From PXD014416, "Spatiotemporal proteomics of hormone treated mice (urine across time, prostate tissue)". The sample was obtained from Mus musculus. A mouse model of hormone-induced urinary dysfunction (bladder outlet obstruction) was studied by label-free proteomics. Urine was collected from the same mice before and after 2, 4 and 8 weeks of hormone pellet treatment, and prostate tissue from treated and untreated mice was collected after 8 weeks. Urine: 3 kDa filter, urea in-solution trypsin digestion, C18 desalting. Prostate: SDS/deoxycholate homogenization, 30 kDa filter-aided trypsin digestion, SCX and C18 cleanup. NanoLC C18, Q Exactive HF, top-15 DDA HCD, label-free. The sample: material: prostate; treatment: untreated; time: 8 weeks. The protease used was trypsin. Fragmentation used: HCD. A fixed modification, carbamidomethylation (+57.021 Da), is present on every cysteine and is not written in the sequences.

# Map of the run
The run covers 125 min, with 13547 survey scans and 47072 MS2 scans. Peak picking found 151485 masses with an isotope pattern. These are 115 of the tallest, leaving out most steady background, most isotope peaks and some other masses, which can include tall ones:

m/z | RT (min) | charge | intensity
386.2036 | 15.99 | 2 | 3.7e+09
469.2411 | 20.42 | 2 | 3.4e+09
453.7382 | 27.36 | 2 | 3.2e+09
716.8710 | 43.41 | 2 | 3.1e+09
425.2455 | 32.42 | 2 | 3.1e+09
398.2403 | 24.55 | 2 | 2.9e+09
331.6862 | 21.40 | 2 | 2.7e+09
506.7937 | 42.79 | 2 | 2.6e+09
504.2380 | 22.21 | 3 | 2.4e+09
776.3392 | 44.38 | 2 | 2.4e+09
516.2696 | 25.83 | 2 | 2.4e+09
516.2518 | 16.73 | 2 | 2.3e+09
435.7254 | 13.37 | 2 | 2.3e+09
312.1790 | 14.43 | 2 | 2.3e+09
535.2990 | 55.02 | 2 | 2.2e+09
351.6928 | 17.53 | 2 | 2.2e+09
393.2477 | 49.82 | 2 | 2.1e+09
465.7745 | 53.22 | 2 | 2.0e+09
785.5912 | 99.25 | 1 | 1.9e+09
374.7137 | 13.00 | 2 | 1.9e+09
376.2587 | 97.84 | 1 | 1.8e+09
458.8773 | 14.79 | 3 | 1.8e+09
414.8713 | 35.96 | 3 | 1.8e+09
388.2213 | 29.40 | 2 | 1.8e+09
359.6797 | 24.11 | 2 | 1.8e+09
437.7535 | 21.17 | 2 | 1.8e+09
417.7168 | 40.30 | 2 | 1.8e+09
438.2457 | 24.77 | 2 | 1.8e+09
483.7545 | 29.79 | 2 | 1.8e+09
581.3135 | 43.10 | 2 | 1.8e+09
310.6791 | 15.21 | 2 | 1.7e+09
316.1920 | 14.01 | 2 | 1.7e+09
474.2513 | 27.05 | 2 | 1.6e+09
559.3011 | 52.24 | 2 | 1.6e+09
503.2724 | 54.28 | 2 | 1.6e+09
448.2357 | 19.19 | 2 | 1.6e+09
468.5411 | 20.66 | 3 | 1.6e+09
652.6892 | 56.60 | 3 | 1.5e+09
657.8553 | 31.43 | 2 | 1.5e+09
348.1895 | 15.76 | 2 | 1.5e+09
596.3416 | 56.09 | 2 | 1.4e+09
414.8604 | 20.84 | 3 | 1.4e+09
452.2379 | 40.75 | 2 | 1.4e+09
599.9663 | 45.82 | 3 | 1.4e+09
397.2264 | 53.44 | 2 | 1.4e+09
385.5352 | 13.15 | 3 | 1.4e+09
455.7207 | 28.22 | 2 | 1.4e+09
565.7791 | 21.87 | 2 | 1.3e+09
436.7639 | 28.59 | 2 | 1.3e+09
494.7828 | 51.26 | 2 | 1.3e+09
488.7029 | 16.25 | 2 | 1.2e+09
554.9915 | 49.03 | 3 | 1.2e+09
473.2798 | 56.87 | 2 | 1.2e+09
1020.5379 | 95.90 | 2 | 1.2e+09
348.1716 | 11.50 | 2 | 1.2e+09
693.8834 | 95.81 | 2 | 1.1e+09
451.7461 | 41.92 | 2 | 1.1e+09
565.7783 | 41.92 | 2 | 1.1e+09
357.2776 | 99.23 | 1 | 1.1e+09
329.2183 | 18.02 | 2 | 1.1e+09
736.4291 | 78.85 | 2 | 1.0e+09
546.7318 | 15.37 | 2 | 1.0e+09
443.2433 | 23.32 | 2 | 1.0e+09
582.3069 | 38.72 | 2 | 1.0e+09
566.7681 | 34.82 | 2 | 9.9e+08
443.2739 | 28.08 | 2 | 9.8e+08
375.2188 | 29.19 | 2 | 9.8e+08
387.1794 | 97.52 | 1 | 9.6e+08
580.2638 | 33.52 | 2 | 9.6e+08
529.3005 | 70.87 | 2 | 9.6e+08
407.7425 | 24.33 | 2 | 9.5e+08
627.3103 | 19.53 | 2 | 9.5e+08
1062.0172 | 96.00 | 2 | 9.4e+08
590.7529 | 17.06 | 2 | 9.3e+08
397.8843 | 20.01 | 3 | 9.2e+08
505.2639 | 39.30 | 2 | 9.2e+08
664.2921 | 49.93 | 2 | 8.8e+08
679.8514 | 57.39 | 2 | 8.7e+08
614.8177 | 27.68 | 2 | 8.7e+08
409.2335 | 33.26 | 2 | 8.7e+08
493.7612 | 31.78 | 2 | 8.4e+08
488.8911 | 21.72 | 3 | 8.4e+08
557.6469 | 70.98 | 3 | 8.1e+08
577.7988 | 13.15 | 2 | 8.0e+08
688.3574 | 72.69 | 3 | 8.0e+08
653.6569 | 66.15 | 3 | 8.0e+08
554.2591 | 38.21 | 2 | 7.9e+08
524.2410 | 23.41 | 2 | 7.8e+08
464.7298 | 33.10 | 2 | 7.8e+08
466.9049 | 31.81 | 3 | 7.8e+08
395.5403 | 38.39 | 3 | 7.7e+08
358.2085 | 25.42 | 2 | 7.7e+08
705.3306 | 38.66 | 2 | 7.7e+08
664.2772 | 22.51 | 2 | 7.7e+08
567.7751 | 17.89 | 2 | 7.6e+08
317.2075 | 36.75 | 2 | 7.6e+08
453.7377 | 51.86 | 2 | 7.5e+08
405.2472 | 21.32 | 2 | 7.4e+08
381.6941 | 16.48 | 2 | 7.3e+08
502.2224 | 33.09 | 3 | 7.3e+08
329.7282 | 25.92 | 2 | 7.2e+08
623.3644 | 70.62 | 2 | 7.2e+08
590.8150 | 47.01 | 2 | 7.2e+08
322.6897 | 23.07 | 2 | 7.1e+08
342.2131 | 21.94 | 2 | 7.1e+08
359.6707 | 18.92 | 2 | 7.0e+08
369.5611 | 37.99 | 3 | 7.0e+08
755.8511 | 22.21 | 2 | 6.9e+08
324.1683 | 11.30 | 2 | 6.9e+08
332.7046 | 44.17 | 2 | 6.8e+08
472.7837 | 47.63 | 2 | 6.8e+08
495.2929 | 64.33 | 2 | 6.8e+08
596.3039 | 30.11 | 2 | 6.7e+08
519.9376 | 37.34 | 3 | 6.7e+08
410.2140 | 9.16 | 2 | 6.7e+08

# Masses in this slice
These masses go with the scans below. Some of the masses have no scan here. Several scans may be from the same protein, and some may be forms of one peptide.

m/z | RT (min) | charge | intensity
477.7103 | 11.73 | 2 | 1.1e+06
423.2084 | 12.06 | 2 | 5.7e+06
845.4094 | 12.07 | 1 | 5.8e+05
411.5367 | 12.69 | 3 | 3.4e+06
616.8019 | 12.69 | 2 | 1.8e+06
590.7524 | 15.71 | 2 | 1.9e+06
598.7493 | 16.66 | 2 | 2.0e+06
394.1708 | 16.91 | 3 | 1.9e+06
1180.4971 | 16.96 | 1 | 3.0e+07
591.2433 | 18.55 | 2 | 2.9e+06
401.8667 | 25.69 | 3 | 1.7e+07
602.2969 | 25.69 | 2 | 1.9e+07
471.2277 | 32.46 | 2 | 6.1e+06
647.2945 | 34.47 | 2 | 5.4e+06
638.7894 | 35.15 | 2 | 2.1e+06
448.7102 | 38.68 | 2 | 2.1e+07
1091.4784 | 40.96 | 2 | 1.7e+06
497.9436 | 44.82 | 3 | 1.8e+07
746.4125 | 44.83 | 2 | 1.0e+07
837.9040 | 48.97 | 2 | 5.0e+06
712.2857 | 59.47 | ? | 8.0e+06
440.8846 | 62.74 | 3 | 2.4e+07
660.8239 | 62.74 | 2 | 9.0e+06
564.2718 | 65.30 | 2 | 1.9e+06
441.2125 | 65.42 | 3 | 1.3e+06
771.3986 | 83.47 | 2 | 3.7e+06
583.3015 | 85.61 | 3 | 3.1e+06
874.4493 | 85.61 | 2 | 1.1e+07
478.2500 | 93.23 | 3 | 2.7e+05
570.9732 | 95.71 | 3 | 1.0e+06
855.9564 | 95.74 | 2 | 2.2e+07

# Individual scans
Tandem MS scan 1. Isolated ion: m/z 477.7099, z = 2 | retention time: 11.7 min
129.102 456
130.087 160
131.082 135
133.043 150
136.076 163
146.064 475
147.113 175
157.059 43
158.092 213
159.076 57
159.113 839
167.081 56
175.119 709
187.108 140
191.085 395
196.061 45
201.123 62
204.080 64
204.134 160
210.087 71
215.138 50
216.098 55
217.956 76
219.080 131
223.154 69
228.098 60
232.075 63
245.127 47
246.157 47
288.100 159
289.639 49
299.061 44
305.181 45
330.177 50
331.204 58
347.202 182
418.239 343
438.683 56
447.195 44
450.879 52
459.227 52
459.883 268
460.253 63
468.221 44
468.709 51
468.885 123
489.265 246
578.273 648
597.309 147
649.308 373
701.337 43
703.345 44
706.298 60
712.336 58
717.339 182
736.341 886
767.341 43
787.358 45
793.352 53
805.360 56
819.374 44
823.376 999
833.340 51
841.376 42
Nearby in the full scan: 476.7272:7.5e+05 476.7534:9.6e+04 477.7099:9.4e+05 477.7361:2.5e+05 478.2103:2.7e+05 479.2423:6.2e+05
Matched peaks:
175.119 y1 +R
246.157 y2 +A
347.202 y3 +T
418.239 y4 +A
578.273 y5 +C
289.639 y5 2+
649.308 y6 +A
736.341 y7 +S
823.376 y8 +S
219.080 b2 +MS
158.092 y1-NH3
330.177 y3-NH3
805.360 y8-H2O
288.100 b3-H2O
191.085 a2
468.709 p-H2O 2+
131.082 SA-CO internal
159.076 SA internal
204.080 AC-CO internal
232.075 AC internal
133.043 immonium C(cam)
Proposed sequence: MSSACATAR
Probability: 0.99
Source protein: Anoctamin-1 (Ano1, Q8BHY3)

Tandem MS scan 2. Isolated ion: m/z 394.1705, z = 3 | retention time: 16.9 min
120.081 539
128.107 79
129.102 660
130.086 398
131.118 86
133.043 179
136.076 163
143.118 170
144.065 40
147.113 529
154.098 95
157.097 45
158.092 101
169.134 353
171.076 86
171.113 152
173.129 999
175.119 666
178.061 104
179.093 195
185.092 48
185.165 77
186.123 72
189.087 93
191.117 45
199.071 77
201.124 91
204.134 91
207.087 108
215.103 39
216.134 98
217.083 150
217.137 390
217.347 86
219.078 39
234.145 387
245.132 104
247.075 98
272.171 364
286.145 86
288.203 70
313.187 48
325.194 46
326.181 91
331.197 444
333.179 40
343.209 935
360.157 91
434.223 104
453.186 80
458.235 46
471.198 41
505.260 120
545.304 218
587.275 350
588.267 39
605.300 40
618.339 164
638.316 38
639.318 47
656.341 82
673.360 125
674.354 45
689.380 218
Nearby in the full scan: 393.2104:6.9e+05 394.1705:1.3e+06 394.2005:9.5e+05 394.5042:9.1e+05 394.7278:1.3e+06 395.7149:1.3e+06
Matched peaks:
147.113 y1 +K
234.145 y2 +S
331.197 y3 +P
245.132 b2 +IM
360.157 b3 +D
129.102 y1-H2O
130.086 y1-NH3
216.134 y2-H2O
313.187 y3-H2O
157.097 y3-H2O 2+
217.137 a2
133.043 immonium C(cam)
Proposed sequence: IMDTDNCPSK
Probability: 0.98
Source protein: Probasin (Pbsn, O08976)

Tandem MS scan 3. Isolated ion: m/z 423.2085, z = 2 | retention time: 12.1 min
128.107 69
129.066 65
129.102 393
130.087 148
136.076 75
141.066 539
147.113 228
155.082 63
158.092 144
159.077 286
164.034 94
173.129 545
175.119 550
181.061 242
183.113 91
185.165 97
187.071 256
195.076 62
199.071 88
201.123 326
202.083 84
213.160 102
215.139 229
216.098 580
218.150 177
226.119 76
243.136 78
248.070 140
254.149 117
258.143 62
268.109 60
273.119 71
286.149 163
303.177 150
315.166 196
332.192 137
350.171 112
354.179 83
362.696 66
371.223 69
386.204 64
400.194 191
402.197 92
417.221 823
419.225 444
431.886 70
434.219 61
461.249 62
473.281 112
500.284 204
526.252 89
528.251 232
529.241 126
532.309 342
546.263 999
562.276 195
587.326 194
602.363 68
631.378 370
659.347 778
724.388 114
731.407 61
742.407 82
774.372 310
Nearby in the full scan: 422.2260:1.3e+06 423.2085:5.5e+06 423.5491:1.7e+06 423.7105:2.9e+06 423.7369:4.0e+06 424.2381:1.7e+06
Matched peaks:
175.119 y1 +R
303.177 y2 +Q
417.221 y3 +N
546.263 y4 +E
659.347 y5 +L
774.372 y6 +D
187.071 b2 +AD
158.092 y1-NH3
286.149 y2-NH3
400.194 y3-NH3
528.251 y4-H2O
529.241 y4-NH3
159.077 a2
Proposed sequence: ADLENQR
Probability: 0.99
Source protein: Ras-related protein R-Ras (Rras, P10833)

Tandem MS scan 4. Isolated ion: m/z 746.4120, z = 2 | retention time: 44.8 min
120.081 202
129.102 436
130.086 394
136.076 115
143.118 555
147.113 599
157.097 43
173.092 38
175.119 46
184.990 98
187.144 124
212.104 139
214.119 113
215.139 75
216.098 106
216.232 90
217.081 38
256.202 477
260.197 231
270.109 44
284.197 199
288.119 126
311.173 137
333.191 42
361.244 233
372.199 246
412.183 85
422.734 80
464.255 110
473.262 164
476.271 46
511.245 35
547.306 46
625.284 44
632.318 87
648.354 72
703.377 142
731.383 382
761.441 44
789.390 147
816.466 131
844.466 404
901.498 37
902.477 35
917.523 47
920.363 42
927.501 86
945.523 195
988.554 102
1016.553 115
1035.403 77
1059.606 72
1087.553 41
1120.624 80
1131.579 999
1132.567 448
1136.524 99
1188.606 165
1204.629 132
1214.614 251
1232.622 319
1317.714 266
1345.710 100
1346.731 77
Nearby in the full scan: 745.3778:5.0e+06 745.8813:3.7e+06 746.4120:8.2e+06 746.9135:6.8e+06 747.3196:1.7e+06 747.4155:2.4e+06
Matched peaks:
147.113 y1 +K
260.197 y2 +L
361.244 y3 +T
476.271 y4 +D
547.306 y5 +A
648.354 y6 +T
761.441 y7 +L
1120.624 y10 +PYV
216.098 b2 +SQ
372.199 b3 +R
632.318 b5 +PY
731.383 b6 +V
844.466 b7 +L
422.734 b7 2+
945.523 b8 +T
473.262 b8 2+
1016.553 b9 +A
1131.579 b10 +D
1232.622 b11 +T
1345.710 b12 +L
129.102 y1-H2O
130.086 y1-NH3
927.501 b8-H2O
464.255 b8-H2O 2+
1214.614 b11-H2O
917.523 a8
988.554 a9
1204.629 a11
1317.714 a12
173.092 TA internal
187.144 LT-CO internal
215.139 LT internal
217.081 DT internal
270.109 TAD-H2O internal
288.119 TAD internal
136.076 immonium Y
Proposed sequence: SQRPYVLTADTLK
Probability: 0.99
Source protein: Collagen alpha-3(VI) chain (Col6a3, E9PWQ3)

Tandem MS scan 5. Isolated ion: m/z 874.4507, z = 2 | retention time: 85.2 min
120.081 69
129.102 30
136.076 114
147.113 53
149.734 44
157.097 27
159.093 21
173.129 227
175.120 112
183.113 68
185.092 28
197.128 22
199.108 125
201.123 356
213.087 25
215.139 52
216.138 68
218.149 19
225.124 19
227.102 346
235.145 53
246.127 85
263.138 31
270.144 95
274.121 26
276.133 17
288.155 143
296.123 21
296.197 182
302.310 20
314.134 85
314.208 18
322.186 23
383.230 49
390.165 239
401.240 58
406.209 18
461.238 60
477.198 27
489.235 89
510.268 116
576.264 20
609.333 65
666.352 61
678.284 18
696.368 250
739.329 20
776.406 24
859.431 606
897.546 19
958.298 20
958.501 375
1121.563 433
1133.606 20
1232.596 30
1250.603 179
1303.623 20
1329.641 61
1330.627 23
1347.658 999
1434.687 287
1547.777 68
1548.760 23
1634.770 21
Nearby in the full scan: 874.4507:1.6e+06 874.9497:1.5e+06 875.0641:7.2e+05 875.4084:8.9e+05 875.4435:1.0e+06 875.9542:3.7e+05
Matched peaks:
175.120 y1 +R
322.186 y2 +F
510.268 y4 +ST
609.333 y5 +V
696.368 y6 +S
859.431 y7 +Y
958.501 y8 +V
1121.563 y9 +Y
1250.603 y10 +E
1347.658 y11 +P
1434.687 y12 +S
1547.777 y13 +L
201.123 b2 +IS
314.208 b3 +L
401.240 b4 +S
406.209 y3-NH3
1232.596 y10-H2O
1329.641 y11-H2O
1330.627 y11-NH3
183.113 b2-H2O
296.197 b3-H2O
383.230 b4-H2O
173.129 a2
157.097 SP-CO internal
185.092 SP internal
199.108 PE-CO internal
227.102 PE internal
235.145 YV-CO internal
263.138 YV internal
270.144 SLS-H2O internal
288.155 SLS internal
296.123 SPE-H2O internal
314.134 SPE internal
390.165 PEY internal
477.198 SPEY internal
489.235 PEYV internal
739.329 PEYVYS internal
120.081 immonium F
136.076 immonium Y
Proposed sequence: ISLSPEYVYSVSTFR
Probability: 0.99
Source protein: Collagen alpha-3(VI) chain (Col6a3, E9PWQ3)

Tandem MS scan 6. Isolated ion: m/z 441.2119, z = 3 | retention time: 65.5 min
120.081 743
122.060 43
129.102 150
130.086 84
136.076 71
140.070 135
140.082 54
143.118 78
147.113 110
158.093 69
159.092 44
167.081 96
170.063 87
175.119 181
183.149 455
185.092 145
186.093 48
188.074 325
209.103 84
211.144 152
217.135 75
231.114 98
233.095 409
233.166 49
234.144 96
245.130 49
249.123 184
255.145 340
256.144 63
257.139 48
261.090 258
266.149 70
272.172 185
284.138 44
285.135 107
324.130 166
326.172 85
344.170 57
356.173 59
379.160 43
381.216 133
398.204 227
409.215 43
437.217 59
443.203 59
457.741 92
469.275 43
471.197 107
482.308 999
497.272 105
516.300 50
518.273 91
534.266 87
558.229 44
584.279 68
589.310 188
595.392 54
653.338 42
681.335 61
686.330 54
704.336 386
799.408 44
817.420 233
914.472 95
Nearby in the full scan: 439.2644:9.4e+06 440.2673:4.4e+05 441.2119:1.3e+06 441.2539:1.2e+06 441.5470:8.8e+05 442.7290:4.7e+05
Matched peaks:
147.113 y1 +K
234.144 y2 +S
381.216 y3 +F
518.273 y4 +H
589.310 y5 +A
704.336 y6 +N[Deamidated]
817.420 y7 +L
409.215 y7 2+
914.472 y8 +P
457.741 y8 2+
261.090 b2 +ME
129.102 y1-H2O
130.086 y1-NH3
686.330 y6-H2O
799.408 y7-H2O
233.095 a2
324.130 N[Deamidated]AH internal
326.172 PLN[Deamidated] internal
356.173 AHF internal
437.217 LN[Deamidated]AH internal
443.203 AHFS internal
471.197 N[Deamidated]AHF internal
534.266 PLN[Deamidated]AH internal
681.335 PLN[Deamidated]AHF internal
120.081 immonium F
Proposed sequence: MEFPLN[Deamidated]AHFSK
Probability: 0.99
Source protein: Collagen alpha-3(VI) chain (Col6a3, E9PWQ3)

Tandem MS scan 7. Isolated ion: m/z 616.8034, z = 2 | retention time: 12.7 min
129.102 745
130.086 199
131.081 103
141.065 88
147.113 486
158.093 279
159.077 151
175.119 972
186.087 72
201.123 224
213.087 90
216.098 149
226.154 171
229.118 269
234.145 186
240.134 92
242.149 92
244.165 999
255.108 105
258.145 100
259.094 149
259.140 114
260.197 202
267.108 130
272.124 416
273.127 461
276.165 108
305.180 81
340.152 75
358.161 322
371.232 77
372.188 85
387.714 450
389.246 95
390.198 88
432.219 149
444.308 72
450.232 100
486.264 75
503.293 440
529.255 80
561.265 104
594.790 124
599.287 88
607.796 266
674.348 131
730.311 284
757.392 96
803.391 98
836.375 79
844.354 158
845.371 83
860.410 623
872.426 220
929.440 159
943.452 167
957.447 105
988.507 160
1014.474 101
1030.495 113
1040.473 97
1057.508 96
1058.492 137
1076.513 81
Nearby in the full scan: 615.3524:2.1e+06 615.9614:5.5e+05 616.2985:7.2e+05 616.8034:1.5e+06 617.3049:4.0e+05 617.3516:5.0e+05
Matched peaks:
175.119 y1 +R
276.165 y2 +T
389.246 y3 +L
503.293 y4 +N
387.714 y6 2+ +RD
159.077 b2 +GT
730.311 b7
844.354 b8 +N
957.447 b9 +L
1058.492 b10 +T
158.093 y1-NH3
259.140 y2-NH3
486.264 y4-NH3
757.392 y6-NH3
872.426 y7-NH3
943.452 y8-NH3
1057.508 y9-NH3
529.255 y9-NH3 2+
141.065 b2-H2O
255.108 b3-H2O
1040.473 b10-H2O
131.081 a2
929.440 a9
1030.495 a10
607.796 p-H2O 2+
Proposed sequence: GTNADRDNLTR
Probability: 0.99
Source protein: Caspase-6 (Casp6, O08738)

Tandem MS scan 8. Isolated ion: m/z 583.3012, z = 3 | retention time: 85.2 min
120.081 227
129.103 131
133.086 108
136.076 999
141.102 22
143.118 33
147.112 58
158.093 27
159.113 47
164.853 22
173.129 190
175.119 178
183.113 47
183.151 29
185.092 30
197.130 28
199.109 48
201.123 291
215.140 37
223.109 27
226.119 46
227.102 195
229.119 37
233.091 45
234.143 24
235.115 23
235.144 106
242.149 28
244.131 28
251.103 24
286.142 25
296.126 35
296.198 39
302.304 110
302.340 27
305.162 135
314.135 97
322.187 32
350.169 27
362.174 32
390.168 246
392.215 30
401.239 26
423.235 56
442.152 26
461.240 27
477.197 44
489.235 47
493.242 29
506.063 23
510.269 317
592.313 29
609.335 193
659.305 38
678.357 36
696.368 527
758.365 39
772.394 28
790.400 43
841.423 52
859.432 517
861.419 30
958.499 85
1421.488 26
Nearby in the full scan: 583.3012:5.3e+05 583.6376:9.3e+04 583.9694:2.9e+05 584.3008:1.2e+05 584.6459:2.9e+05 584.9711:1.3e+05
Same neutral mass as scan 5, in a different charge state and at about the same time. Shared peaks include scan 5's b4, y1, y2, y4, y5, y6, y7 and y8.
Matched peaks:
175.119 y1 +R
322.187 y2 +F
423.235 y3 +T
510.269 y4 +S
609.335 y5 +V
696.368 y6 +S
859.432 y7 +Y
958.499 y8 +V
201.123 b2 +IS
401.239 b4 +LS
790.400 b7 +PEY
158.093 y1-NH3
305.162 y2-NH3
493.242 y4-NH3
592.313 y5-NH3
678.357 y6-H2O
841.423 y7-H2O
183.113 b2-H2O
296.198 b3-H2O
772.394 b7-H2O
173.129 a2
185.092 SP internal
199.109 PE-CO internal
223.109 YS-CO internal
227.102 PE internal
233.091 YS-H2O internal
251.103 YS internal
296.126 SPE-H2O internal
314.135 SPE internal
350.169 VYS internal
390.168 PEY internal
477.197 SPEY internal
489.235 PEYV internal
120.081 immonium F
136.076 immonium Y
Proposed sequence: ISLSPEYVYSVSTFR
Probability: 0.99
Source protein: Collagen alpha-3(VI) chain (Col6a3, E9PWQ3)

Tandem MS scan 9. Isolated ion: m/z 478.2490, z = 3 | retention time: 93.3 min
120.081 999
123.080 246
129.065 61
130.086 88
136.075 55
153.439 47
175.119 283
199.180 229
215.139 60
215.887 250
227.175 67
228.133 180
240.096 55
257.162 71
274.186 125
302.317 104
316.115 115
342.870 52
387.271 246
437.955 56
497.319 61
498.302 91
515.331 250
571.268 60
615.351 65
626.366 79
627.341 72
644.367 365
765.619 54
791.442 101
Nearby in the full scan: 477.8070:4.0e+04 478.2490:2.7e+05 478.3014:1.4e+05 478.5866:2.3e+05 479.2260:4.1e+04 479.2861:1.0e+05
Matched peaks:
175.119 y1 +R
274.186 y2 +V
387.271 y3 +L
515.331 y4 +Q
644.367 y5 +E
791.442 y6 +F
228.133 b2 +LN
571.268 b5 +VDE
257.162 y2-NH3
497.319 y4-H2O
498.302 y4-NH3
626.366 y5-H2O
627.341 y5-NH3
316.115 DEA internal
120.081 immonium F
Proposed sequence: LNVDEAFEQLVR
Probability: 0.90
Source protein: Ras-related protein R-Ras (Rras, P10833)

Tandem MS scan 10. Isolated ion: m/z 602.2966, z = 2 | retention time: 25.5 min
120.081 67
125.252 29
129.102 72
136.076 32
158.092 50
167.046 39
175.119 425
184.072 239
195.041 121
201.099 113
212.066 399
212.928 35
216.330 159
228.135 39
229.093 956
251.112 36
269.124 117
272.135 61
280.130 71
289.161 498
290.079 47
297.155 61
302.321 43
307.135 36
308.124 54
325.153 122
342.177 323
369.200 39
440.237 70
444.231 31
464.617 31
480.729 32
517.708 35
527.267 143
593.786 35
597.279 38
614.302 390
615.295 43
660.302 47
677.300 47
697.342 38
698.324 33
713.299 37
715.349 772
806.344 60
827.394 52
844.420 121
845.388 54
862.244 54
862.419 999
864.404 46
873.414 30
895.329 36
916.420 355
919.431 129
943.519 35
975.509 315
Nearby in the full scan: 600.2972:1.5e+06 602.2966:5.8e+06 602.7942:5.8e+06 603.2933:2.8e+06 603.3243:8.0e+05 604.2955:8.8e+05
Matched peaks:
175.119 y1 +R
369.200 y3 +GH
440.237 y4 +A
527.267 y5 +S
614.302 y6 +S
715.349 y7 +T
862.419 y8 +F
975.509 y9 +L
229.093 b2 +NN
342.177 b3 +L
158.092 y1-NH3
597.279 y6-NH3
697.342 y7-H2O
698.324 y7-NH3
845.388 y8-NH3
212.066 b2-NH3
325.153 b3-NH3
660.302 b6-NH3
201.099 a2
593.786 p-NH3 2+
228.135 NL internal
120.081 immonium F
Proposed sequence: NNLFTSSAGHR
Probability: 0.99
Source protein: Collagen alpha-3(VI) chain (Col6a3, E9PWQ3)

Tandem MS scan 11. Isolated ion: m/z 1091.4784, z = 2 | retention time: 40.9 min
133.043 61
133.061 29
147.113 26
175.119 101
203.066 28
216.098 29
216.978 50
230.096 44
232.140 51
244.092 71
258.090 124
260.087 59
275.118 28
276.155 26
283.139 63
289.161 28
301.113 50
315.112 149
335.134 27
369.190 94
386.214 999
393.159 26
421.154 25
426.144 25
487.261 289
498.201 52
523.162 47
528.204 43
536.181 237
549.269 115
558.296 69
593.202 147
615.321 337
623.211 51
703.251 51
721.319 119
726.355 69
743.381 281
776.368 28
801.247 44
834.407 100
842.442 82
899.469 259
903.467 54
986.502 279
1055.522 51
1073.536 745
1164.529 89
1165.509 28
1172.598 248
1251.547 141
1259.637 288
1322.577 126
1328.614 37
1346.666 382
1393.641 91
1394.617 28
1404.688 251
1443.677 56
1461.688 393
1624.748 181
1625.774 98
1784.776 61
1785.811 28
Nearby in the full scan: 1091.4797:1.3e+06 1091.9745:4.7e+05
Matched peaks:
175.119 y1 +R
232.140 y2 +G
289.161 y3 +G
386.214 y4 +P
487.261 y5 +T
558.296 y6 +A
615.321 y7 +G
743.381 y8 +Q
842.442 y9 +V
899.469 y10 +G
986.502 y11 +S
1073.536 y12 +S
1172.598 y13 +V
1259.637 y14 +S
1346.666 y15 +S
1461.688 y16 +D
1624.748 y17 +Y
1784.776 y18 +C
244.092 b2 +DQ
301.113 b3 +G
369.190 y4-NH3
726.355 y8-NH3
1055.522 y12-H2O
1443.677 y16-H2O
703.251 b6-H2O
216.098 a2
203.066 DS internal
230.096 PC-CO internal
258.090 PC internal
283.139 QGP internal
315.112 GPC internal
421.154 PCY internal
536.181 PCYD internal
623.211 PCYDS internal
133.043 immonium C(cam)
Proposed sequence: DQGPCYDSSVSSGVQGATPGGR
Probability: 0.99
Source protein: Envelope protein (A0A0A0UEG7)

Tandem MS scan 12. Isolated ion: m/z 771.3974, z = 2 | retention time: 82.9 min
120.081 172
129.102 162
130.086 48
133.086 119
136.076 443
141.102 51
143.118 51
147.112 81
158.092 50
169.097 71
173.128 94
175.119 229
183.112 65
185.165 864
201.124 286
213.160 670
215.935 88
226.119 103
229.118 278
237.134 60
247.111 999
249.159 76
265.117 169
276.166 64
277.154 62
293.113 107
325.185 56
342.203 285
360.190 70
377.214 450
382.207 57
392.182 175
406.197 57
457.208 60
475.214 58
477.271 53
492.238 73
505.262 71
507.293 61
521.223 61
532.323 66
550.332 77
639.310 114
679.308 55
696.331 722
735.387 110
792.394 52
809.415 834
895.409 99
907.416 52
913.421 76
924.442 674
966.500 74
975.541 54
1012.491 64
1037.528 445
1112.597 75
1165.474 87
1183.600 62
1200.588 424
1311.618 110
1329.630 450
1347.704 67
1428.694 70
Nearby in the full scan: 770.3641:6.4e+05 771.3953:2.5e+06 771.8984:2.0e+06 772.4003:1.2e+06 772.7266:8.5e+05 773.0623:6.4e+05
Matched peaks:
175.119 y1 +R
276.166 y2 +T
377.214 y3 +T
492.238 y4 +D
639.310 y5 +F
696.331 y6 +G
809.415 y7 +I
924.442 y8 +D
1037.528 y9 +L
1200.588 y10 +Y
1329.630 y11 +E
1428.694 y12 +V
213.160 b2 +IV
342.203 b3 +E
505.262 b4 +Y
158.092 y1-NH3
360.190 y3-NH3
475.214 y4-NH3
679.308 y6-NH3
792.394 y7-NH3
907.416 y8-NH3
1311.618 y11-H2O
185.165 a2
477.271 a4
201.124 VE-CO internal
229.118 VE internal
249.159 YL-CO internal
265.117 EY-CO internal
277.154 YL internal
293.113 EY internal
392.182 VEY internal
406.197 EYL internal
521.223 EYLD internal
120.081 immonium F
136.076 immonium Y
Proposed sequence: IVEYLDIGFDTTR
Probability: 0.99
Source protein: Collagen alpha-3(VI) chain (Col6a3, E9PWQ3)

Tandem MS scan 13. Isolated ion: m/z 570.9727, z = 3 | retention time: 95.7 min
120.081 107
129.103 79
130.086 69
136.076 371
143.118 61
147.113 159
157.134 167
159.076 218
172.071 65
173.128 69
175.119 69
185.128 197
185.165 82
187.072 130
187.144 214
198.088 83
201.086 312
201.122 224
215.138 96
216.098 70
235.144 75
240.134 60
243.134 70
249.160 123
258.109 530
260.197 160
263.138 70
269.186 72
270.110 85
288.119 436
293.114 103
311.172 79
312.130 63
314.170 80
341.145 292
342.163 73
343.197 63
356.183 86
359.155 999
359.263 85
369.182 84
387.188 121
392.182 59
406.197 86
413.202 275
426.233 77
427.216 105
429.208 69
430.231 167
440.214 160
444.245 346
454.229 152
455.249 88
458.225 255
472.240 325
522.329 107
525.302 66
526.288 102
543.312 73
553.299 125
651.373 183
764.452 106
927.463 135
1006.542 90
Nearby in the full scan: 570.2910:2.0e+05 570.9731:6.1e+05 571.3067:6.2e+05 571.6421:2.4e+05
Matched peaks:
147.113 y1 +K
260.197 y2 +L
359.263 y3 +V
522.329 y4 +Y
651.373 y5 +E
764.452 y6 +L
1006.542 y9 +GNA
429.208 b5
129.103 y1-H2O
130.086 y1-NH3
312.130 b4-H2O
136.076 immonium Y
Proposed sequence: GGSQVYIGNALEYVLK
Probability: 0.90
Source protein: Collagen alpha-3(VI) chain (Col6a3, E9PWQ3)

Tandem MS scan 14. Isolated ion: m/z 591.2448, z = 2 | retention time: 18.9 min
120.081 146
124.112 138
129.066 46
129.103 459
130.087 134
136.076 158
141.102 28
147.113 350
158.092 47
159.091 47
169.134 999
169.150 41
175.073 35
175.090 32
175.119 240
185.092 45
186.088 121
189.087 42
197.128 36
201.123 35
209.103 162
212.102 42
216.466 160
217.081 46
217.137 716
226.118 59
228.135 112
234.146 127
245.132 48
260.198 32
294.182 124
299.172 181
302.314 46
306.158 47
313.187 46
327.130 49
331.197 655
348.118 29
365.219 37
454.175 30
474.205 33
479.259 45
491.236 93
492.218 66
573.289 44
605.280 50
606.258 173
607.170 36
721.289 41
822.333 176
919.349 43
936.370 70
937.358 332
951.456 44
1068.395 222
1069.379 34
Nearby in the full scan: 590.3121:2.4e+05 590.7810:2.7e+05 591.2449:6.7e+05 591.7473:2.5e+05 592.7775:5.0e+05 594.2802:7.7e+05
Compared with scan 2, the neutral mass is about 0.99 Da heavier. Shared peaks include that scan's b2, y1, y2 and y3.
Matched peaks:
147.113 y1 +K
234.146 y2 +S
331.197 y3 +P
491.236 y4 +C
606.258 y5 +N[Deamidated]
721.289 y6 +D
822.333 y7 +T
937.358 y8 +D
1068.395 y9 +M
245.132 b2 +IM
129.103 y1-H2O
130.087 y1-NH3
313.187 y3-H2O
474.205 y4-NH3
919.349 y8-H2O
217.137 a2
185.092 PS internal
189.087 DT-CO internal
217.081 DT internal
Proposed sequence: IMDTDN[Deamidated]CPSK
Probability: 0.99
Source protein: Probasin (Pbsn, O08976)

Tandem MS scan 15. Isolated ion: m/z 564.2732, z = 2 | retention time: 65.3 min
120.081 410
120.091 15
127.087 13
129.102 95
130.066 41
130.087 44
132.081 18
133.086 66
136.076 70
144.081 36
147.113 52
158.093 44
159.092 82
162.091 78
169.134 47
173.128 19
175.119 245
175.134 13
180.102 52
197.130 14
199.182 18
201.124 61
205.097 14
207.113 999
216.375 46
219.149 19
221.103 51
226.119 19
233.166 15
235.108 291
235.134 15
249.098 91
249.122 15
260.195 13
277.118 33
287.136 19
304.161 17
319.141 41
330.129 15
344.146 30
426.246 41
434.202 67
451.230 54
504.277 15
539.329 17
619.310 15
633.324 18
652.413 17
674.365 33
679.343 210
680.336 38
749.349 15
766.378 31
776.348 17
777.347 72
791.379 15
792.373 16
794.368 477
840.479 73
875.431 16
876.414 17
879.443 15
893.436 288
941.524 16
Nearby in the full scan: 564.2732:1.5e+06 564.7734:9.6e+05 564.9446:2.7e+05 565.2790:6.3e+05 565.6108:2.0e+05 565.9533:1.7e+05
Matched peaks:
175.119 y1 +R
504.277 y4 +LTD
619.310 y5 +D
766.378 y6 +F
879.443 y7 +L
249.098 b2 +[Gln->pyro-Glu]-QH
158.093 y1-NH3
749.349 y6-NH3
221.103 a2
120.081 immonium F
Proposed sequence: [Gln->pyro-Glu]-QHLFDLTDR
Probability: 0.60
Source protein: Anoctamin-1 (Ano1, Q8BHY3), if the peptide is right

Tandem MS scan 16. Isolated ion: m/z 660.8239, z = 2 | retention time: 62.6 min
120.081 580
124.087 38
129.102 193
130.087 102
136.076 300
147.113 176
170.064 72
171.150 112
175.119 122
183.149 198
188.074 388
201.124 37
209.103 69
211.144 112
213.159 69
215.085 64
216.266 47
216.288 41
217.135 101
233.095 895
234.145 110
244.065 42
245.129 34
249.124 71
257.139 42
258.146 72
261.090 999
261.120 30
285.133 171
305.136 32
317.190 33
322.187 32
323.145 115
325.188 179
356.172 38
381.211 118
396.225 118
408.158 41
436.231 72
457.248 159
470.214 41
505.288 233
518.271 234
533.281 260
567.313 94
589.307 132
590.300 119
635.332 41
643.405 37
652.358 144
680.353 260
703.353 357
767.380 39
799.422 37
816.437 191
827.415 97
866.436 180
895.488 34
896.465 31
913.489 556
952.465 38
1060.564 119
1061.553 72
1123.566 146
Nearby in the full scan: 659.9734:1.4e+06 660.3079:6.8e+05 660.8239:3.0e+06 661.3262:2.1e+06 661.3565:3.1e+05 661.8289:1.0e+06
Compared with scan 6, the neutral mass is about 0.98 Da lighter. Shared peaks include that scan's b2, y1, y2, y3, y4 and y5. Shifted by that mass, divided by the ion's charge: that scan's y6 to 703.353, y7 to 816.437, y8 to 913.489, y8 2+ to 457.248.
Matched peaks:
147.113 y1 +K
234.145 y2 +S
381.211 y3 +F
518.271 y4 +H
589.307 y5 +A
703.353 y6 +N
816.437 y7 +L
913.489 y8 +P
457.248 y8 2+
1060.564 y9 +F
261.090 b2 +ME
408.158 b3 +F
129.102 y1-H2O
130.087 y1-NH3
895.488 y8-H2O
896.465 y8-NH3
233.095 a2
183.149 PL-CO internal
209.103 AH internal
211.144 PL internal
217.135 FP-CO internal
245.129 FP internal
257.139 HF-CO internal
285.133 HF internal
323.145 NAH internal
325.188 PLN internal
356.172 AHF internal
396.225 PLNA internal
436.231 LNAH internal
470.214 NAHF internal
533.281 PLNAH internal
680.353 PLNAHF internal
120.081 immonium F
Proposed sequence: MEFPLNAHFSK
Probability: 0.99
Source protein: Collagen alpha-3(VI) chain (Col6a3, E9PWQ3)

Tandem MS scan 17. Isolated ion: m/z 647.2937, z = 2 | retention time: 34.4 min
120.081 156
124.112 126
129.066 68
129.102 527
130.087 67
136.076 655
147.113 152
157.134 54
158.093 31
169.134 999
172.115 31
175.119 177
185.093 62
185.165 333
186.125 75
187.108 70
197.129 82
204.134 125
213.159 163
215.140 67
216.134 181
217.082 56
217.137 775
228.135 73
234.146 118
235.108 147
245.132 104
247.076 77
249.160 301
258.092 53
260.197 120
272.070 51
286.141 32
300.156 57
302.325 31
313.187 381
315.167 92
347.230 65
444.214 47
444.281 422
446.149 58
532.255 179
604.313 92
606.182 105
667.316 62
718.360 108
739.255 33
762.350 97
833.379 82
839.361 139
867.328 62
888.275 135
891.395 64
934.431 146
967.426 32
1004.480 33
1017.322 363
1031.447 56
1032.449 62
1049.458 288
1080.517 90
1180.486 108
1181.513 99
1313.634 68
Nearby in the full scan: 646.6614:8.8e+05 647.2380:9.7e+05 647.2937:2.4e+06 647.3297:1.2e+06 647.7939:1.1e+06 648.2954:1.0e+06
Compared with scan 2, this peptide measures about 113.08 Da heavier. Recurring here: that scan's b2. Shifted by that mass: that scan's y1 to 260.197 (y2 here), y2 to 347.230 (y3 here), y3 to 444.281 (y4 here).
Matched peaks:
260.197 y2 +KI
347.230 y3 +S
444.281 y4 +P
604.313 y5 +C
718.360 y6 +N
833.379 y7 +D
934.431 y8 +T
1049.458 y9 +D
245.132 b2 +IM
1031.447 y9-H2O
217.137 a2
313.187 PSK internal
446.149 DTDN internal
1032.449 y9-H2O M+1
Proposed sequence: IMDTDNCPSKI
Probability: 0.99
Source protein: Probasin (Pbsn, O08976)

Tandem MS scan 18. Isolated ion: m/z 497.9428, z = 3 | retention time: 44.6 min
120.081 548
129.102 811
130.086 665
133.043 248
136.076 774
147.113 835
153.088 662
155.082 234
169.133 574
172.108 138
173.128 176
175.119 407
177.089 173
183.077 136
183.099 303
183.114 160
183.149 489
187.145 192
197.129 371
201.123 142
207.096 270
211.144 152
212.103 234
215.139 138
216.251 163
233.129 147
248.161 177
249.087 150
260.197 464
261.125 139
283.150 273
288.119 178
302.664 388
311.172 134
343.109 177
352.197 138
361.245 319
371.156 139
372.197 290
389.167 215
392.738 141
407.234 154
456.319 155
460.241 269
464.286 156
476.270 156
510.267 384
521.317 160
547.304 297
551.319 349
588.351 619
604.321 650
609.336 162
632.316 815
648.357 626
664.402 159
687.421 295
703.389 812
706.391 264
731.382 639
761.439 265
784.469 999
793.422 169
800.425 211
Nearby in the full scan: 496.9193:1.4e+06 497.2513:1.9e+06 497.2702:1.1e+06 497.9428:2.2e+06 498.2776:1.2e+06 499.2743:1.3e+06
The same neutral mass as scan 4, at another charge and at about the same time. Recurring here: that scan's b6, y1, y2, y3, y4, y5, y6 and y7.
Matched peaks:
147.113 y1 +K
260.197 y2 +L
361.245 y3 +T
476.270 y4 +D
547.304 y5 +A
648.357 y6 +T
761.439 y7 +L
372.197 b3 +SQR
632.316 b5 +PY
731.382 b6 +V
129.102 y1-H2O
130.086 y1-NH3
604.321 a5
703.389 a6
288.119 TAD internal
389.167 TADT internal
136.076 immonium Y
Proposed sequence: SQRPYVLTADTLK
Probability: 0.99
Source protein: Collagen alpha-3(VI) chain (Col6a3, E9PWQ3)

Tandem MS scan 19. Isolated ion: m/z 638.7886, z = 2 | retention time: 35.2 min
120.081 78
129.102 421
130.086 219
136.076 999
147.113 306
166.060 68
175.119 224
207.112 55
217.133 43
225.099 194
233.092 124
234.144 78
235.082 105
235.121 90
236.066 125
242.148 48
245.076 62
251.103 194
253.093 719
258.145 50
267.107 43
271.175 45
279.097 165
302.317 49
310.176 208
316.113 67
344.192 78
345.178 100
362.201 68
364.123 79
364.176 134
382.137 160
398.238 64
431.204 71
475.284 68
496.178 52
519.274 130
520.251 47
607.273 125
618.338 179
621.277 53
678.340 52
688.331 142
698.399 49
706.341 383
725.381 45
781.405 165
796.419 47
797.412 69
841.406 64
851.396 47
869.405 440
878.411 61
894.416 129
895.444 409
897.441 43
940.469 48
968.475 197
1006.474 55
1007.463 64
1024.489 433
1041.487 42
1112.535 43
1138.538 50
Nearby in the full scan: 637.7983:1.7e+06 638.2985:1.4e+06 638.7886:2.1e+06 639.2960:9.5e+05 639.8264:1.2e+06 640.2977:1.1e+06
Matched peaks:
175.119 y1 +R
519.274 y4 +ACL
618.338 y5 +V
781.405 y6 +Y
895.444 y7 +N
1024.489 y8 +E
253.093 b2 +DH
382.137 b3 +E
496.178 b4 +N
271.175 y2-NH3
431.204 y3-NH3
878.411 y7-NH3
1006.474 y8-H2O
1007.463 y8-NH3
235.082 b2-H2O
364.123 b3-H2O
225.099 a2
267.107 HE internal
136.076 immonium Y
Proposed sequence: DHENYVACLR
Probability: 0.99
Source protein: Small G protein signaling modulator 3 (Sgsm3, Q8VCZ6)
Probably mixed in: YDEAASYIQSK, charge 2, m/z 637.80; its peaks: y1 147.113, y2 234.144, b2 279.097, y3 362.201, y4 475.284, y6 725.381, y7 796.419

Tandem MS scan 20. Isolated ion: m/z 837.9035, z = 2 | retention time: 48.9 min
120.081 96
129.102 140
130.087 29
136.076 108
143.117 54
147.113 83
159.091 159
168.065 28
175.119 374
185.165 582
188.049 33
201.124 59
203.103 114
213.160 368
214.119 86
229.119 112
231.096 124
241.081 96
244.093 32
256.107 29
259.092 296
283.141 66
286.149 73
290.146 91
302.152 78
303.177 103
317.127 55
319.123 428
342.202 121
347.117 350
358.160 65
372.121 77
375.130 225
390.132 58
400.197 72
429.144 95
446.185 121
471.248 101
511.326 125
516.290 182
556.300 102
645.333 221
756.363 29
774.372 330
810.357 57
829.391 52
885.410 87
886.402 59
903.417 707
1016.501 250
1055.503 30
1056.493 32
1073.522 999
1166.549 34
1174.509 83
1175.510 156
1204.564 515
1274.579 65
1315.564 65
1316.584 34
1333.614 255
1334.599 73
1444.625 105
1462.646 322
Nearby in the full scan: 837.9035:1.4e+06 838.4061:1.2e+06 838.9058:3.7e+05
Matched peaks:
175.119 y1 +R
303.177 y2 +Q
516.290 y4 +NV
645.333 y5 +E
774.372 y6 +E
903.417 y7 +E
1016.501 y8 +I
1073.522 y9 +G
1204.564 y10 +M
1333.614 y11 +E
1462.646 y12 +E
213.160 b2 +LV
342.202 b3 +E
471.248 b4 +E
286.149 y2-NH3
756.363 y6-H2O
885.410 y7-H2O
1055.503 y9-H2O
1056.493 y9-NH3
1316.584 y11-NH3
1444.625 y12-H2O
185.165 a2
829.391 p-NH3 2+
201.124 VE-CO internal
214.119 NV internal
229.119 VE internal
231.096 EE-CO internal
241.081 EE-H2O internal
244.093 EN internal
259.092 EE internal
302.152 MGI internal
358.160 VEE internal
372.121 EEM-H2O internal
390.132 EEM internal
Proposed sequence: LVEEMGIEEENVQR
Probability: 0.99
Source protein: Probasin (Pbsn, O08976)

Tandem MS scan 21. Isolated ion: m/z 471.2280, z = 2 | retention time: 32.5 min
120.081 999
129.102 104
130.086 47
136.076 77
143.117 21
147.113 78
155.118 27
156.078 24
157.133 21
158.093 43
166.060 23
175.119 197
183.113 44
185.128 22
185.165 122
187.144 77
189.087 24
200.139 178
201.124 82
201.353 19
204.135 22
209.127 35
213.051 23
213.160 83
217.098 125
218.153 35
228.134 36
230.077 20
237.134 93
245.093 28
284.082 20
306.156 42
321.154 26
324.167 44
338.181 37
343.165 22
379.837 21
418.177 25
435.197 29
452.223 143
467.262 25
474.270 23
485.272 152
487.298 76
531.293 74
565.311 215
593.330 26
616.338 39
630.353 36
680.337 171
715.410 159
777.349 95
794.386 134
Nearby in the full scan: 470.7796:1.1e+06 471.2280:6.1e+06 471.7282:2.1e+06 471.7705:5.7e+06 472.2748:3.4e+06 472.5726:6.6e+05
Matched peaks:
175.119 y1 +R
338.181 y2 +Y
452.223 y3 +N
565.311 y4 +L
680.337 y5 +D
794.386 y6 +N
158.093 y1-NH3
321.154 y2-NH3
435.197 y3-NH3
777.349 y6-NH3
245.093 b2-NH3
200.139 LN-CO internal
228.134 LN internal
230.077 ND internal
120.081 immonium F
136.076 immonium Y
Proposed sequence: FNDLNYR
Probability: 0.99
Source protein: Beta-mannosidase (Manba, Q8K2I4)

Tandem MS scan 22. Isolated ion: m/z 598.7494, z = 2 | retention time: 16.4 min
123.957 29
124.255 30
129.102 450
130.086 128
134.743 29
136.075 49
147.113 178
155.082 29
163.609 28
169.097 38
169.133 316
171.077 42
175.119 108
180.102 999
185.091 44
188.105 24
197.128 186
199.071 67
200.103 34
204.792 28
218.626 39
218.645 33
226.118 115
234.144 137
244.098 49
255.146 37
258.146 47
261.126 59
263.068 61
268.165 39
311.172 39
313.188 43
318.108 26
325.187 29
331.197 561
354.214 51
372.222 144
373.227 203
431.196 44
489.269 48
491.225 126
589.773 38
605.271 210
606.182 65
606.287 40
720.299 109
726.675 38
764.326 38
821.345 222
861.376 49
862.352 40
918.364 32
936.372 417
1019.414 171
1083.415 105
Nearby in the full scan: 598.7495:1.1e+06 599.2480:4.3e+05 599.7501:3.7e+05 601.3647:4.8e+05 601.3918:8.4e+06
Relative to scan 2, the neutral mass is about 15.99 Da heavier. The peaks in common include scan 2's y1, y2 and y3. Shifted by that mass: that scan's b2 to 261.126.
Matched peaks:
147.113 y1 +K
234.144 y2 +S
331.197 y3 +P
491.225 y4 +C
605.271 y5 +N
720.299 y6 +D
821.345 y7 +T
936.372 y8 +D
1083.415 y9 +M[Oxidation]
261.126 b2 +IM[Oxidation]
129.102 y1-H2O
130.086 y1-NH3
313.188 y3-H2O
918.364 y8-H2O
1019.414 y9-CH4SO
197.128 b2-CH4SO
Proposed sequence: IM[Oxidation]DTDNCPSK
Probability: 0.99
Source protein: Probasin (Pbsn, O08976)

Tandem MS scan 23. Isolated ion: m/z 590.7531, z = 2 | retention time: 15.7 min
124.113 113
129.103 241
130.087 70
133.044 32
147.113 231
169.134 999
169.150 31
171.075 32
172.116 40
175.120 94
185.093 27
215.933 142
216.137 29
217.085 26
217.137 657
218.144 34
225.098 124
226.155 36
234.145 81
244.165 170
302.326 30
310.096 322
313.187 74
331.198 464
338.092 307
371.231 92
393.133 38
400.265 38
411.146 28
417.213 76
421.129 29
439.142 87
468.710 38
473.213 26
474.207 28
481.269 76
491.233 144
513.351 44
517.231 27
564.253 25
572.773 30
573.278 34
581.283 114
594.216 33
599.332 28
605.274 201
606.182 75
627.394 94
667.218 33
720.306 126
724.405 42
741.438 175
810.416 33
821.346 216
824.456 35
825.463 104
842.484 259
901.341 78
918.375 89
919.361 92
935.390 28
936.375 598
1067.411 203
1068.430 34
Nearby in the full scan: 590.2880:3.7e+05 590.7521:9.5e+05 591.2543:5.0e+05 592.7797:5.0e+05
Same neutral mass as scan 2, at another charge. Shared peaks include scan 2's y1, y2 and y3.
Matched peaks:
147.113 y1 +K
234.145 y2 +S
331.198 y3 +P
491.233 y4 +C
605.274 y5 +N
720.306 y6 +D
821.346 y7 +T
936.375 y8 +D
1067.411 y9 +M
129.103 y1-H2O
130.087 y1-NH3
216.137 y2-H2O
313.187 y3-H2O
473.213 y4-H2O
474.207 y4-NH3
217.137 a2
185.093 PS internal
133.044 immonium C(cam)
Proposed sequence: IMDTDNCPSK
Probability: 0.99
Source protein: Probasin (Pbsn, O08976)

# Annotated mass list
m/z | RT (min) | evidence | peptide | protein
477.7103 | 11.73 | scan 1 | MSSACATAR | Ano1
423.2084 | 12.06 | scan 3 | ADLENQR | Rras
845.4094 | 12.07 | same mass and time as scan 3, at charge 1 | ADLENQR | Rras
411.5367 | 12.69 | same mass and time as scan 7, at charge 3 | GTNADRDNLTR | Casp6
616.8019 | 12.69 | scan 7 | GTNADRDNLTR | Casp6
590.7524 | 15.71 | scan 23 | IMDTDNCPSK | Pbsn
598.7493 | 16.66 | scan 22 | IM[Oxidation]DTDNCPSK | Pbsn
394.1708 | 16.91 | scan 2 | IMDTDNCPSK | Pbsn
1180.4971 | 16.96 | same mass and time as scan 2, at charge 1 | IMDTDNCPSK | Pbsn
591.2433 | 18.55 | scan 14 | IMDTDN[Deamidated]CPSK | Pbsn
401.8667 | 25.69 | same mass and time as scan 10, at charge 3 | NNLFTSSAGHR | Col6a3
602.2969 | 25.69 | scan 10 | NNLFTSSAGHR | Col6a3
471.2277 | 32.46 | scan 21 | FNDLNYR | Manba
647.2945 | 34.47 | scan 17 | IMDTDNCPSKI | Pbsn
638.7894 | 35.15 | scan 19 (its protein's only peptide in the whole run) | DHENYVACLR | Sgsm3 (rests on one peptide)
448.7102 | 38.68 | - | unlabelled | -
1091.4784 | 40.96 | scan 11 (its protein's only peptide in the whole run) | DQGPCYDSSVSSGVQGATPGGR | Envelope protein (A0A0A0UEG7) (rests on one peptide)
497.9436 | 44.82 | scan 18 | SQRPYVLTADTLK | Col6a3
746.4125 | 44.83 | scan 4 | SQRPYVLTADTLK | Col6a3
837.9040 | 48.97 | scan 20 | LVEEMGIEEENVQR | Pbsn
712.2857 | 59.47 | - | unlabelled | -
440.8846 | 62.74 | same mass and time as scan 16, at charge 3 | MEFPLNAHFSK | Col6a3
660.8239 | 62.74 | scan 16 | MEFPLNAHFSK | Col6a3
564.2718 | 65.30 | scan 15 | [Gln->pyro-Glu]-QHLFDLTDR (uncertain) | Ano1, if the peptide is right
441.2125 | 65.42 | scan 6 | MEFPLN[Deamidated]AHFSK | Col6a3
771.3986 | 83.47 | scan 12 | IVEYLDIGFDTTR | Col6a3
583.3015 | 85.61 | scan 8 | ISLSPEYVYSVSTFR | Col6a3
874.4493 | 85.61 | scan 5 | ISLSPEYVYSVSTFR | Col6a3
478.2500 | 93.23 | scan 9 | LNVDEAFEQLVR | Rras
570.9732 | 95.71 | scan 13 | GGSQVYIGNALEYVLK | Col6a3
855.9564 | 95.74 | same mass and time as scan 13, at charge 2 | GGSQVYIGNALEYVLK | Col6a3

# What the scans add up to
- Scans 2, 14, 17, 20, 22 and 23: 3 peptides of Probasin (Pbsn, O08976). These scans cover residues 148-172 of its 174 residues.
- Scans 3 and 9: 2 peptides of Ras-related protein R-Ras (Rras, P10833). These scans cover residues 144-150 and 177-188 of its 218 residues.
- Scans 4, 5, 6, 8, 10, 12, 13, 16 and 18: 6 peptides of Collagen alpha-3(VI) chain (Col6a3, E9PWQ3). These scans cover residues 533-543, 1255-1267, 1279-1289, 1303-1318, 1378-1392 and 1916-1928 of its 3284 residues.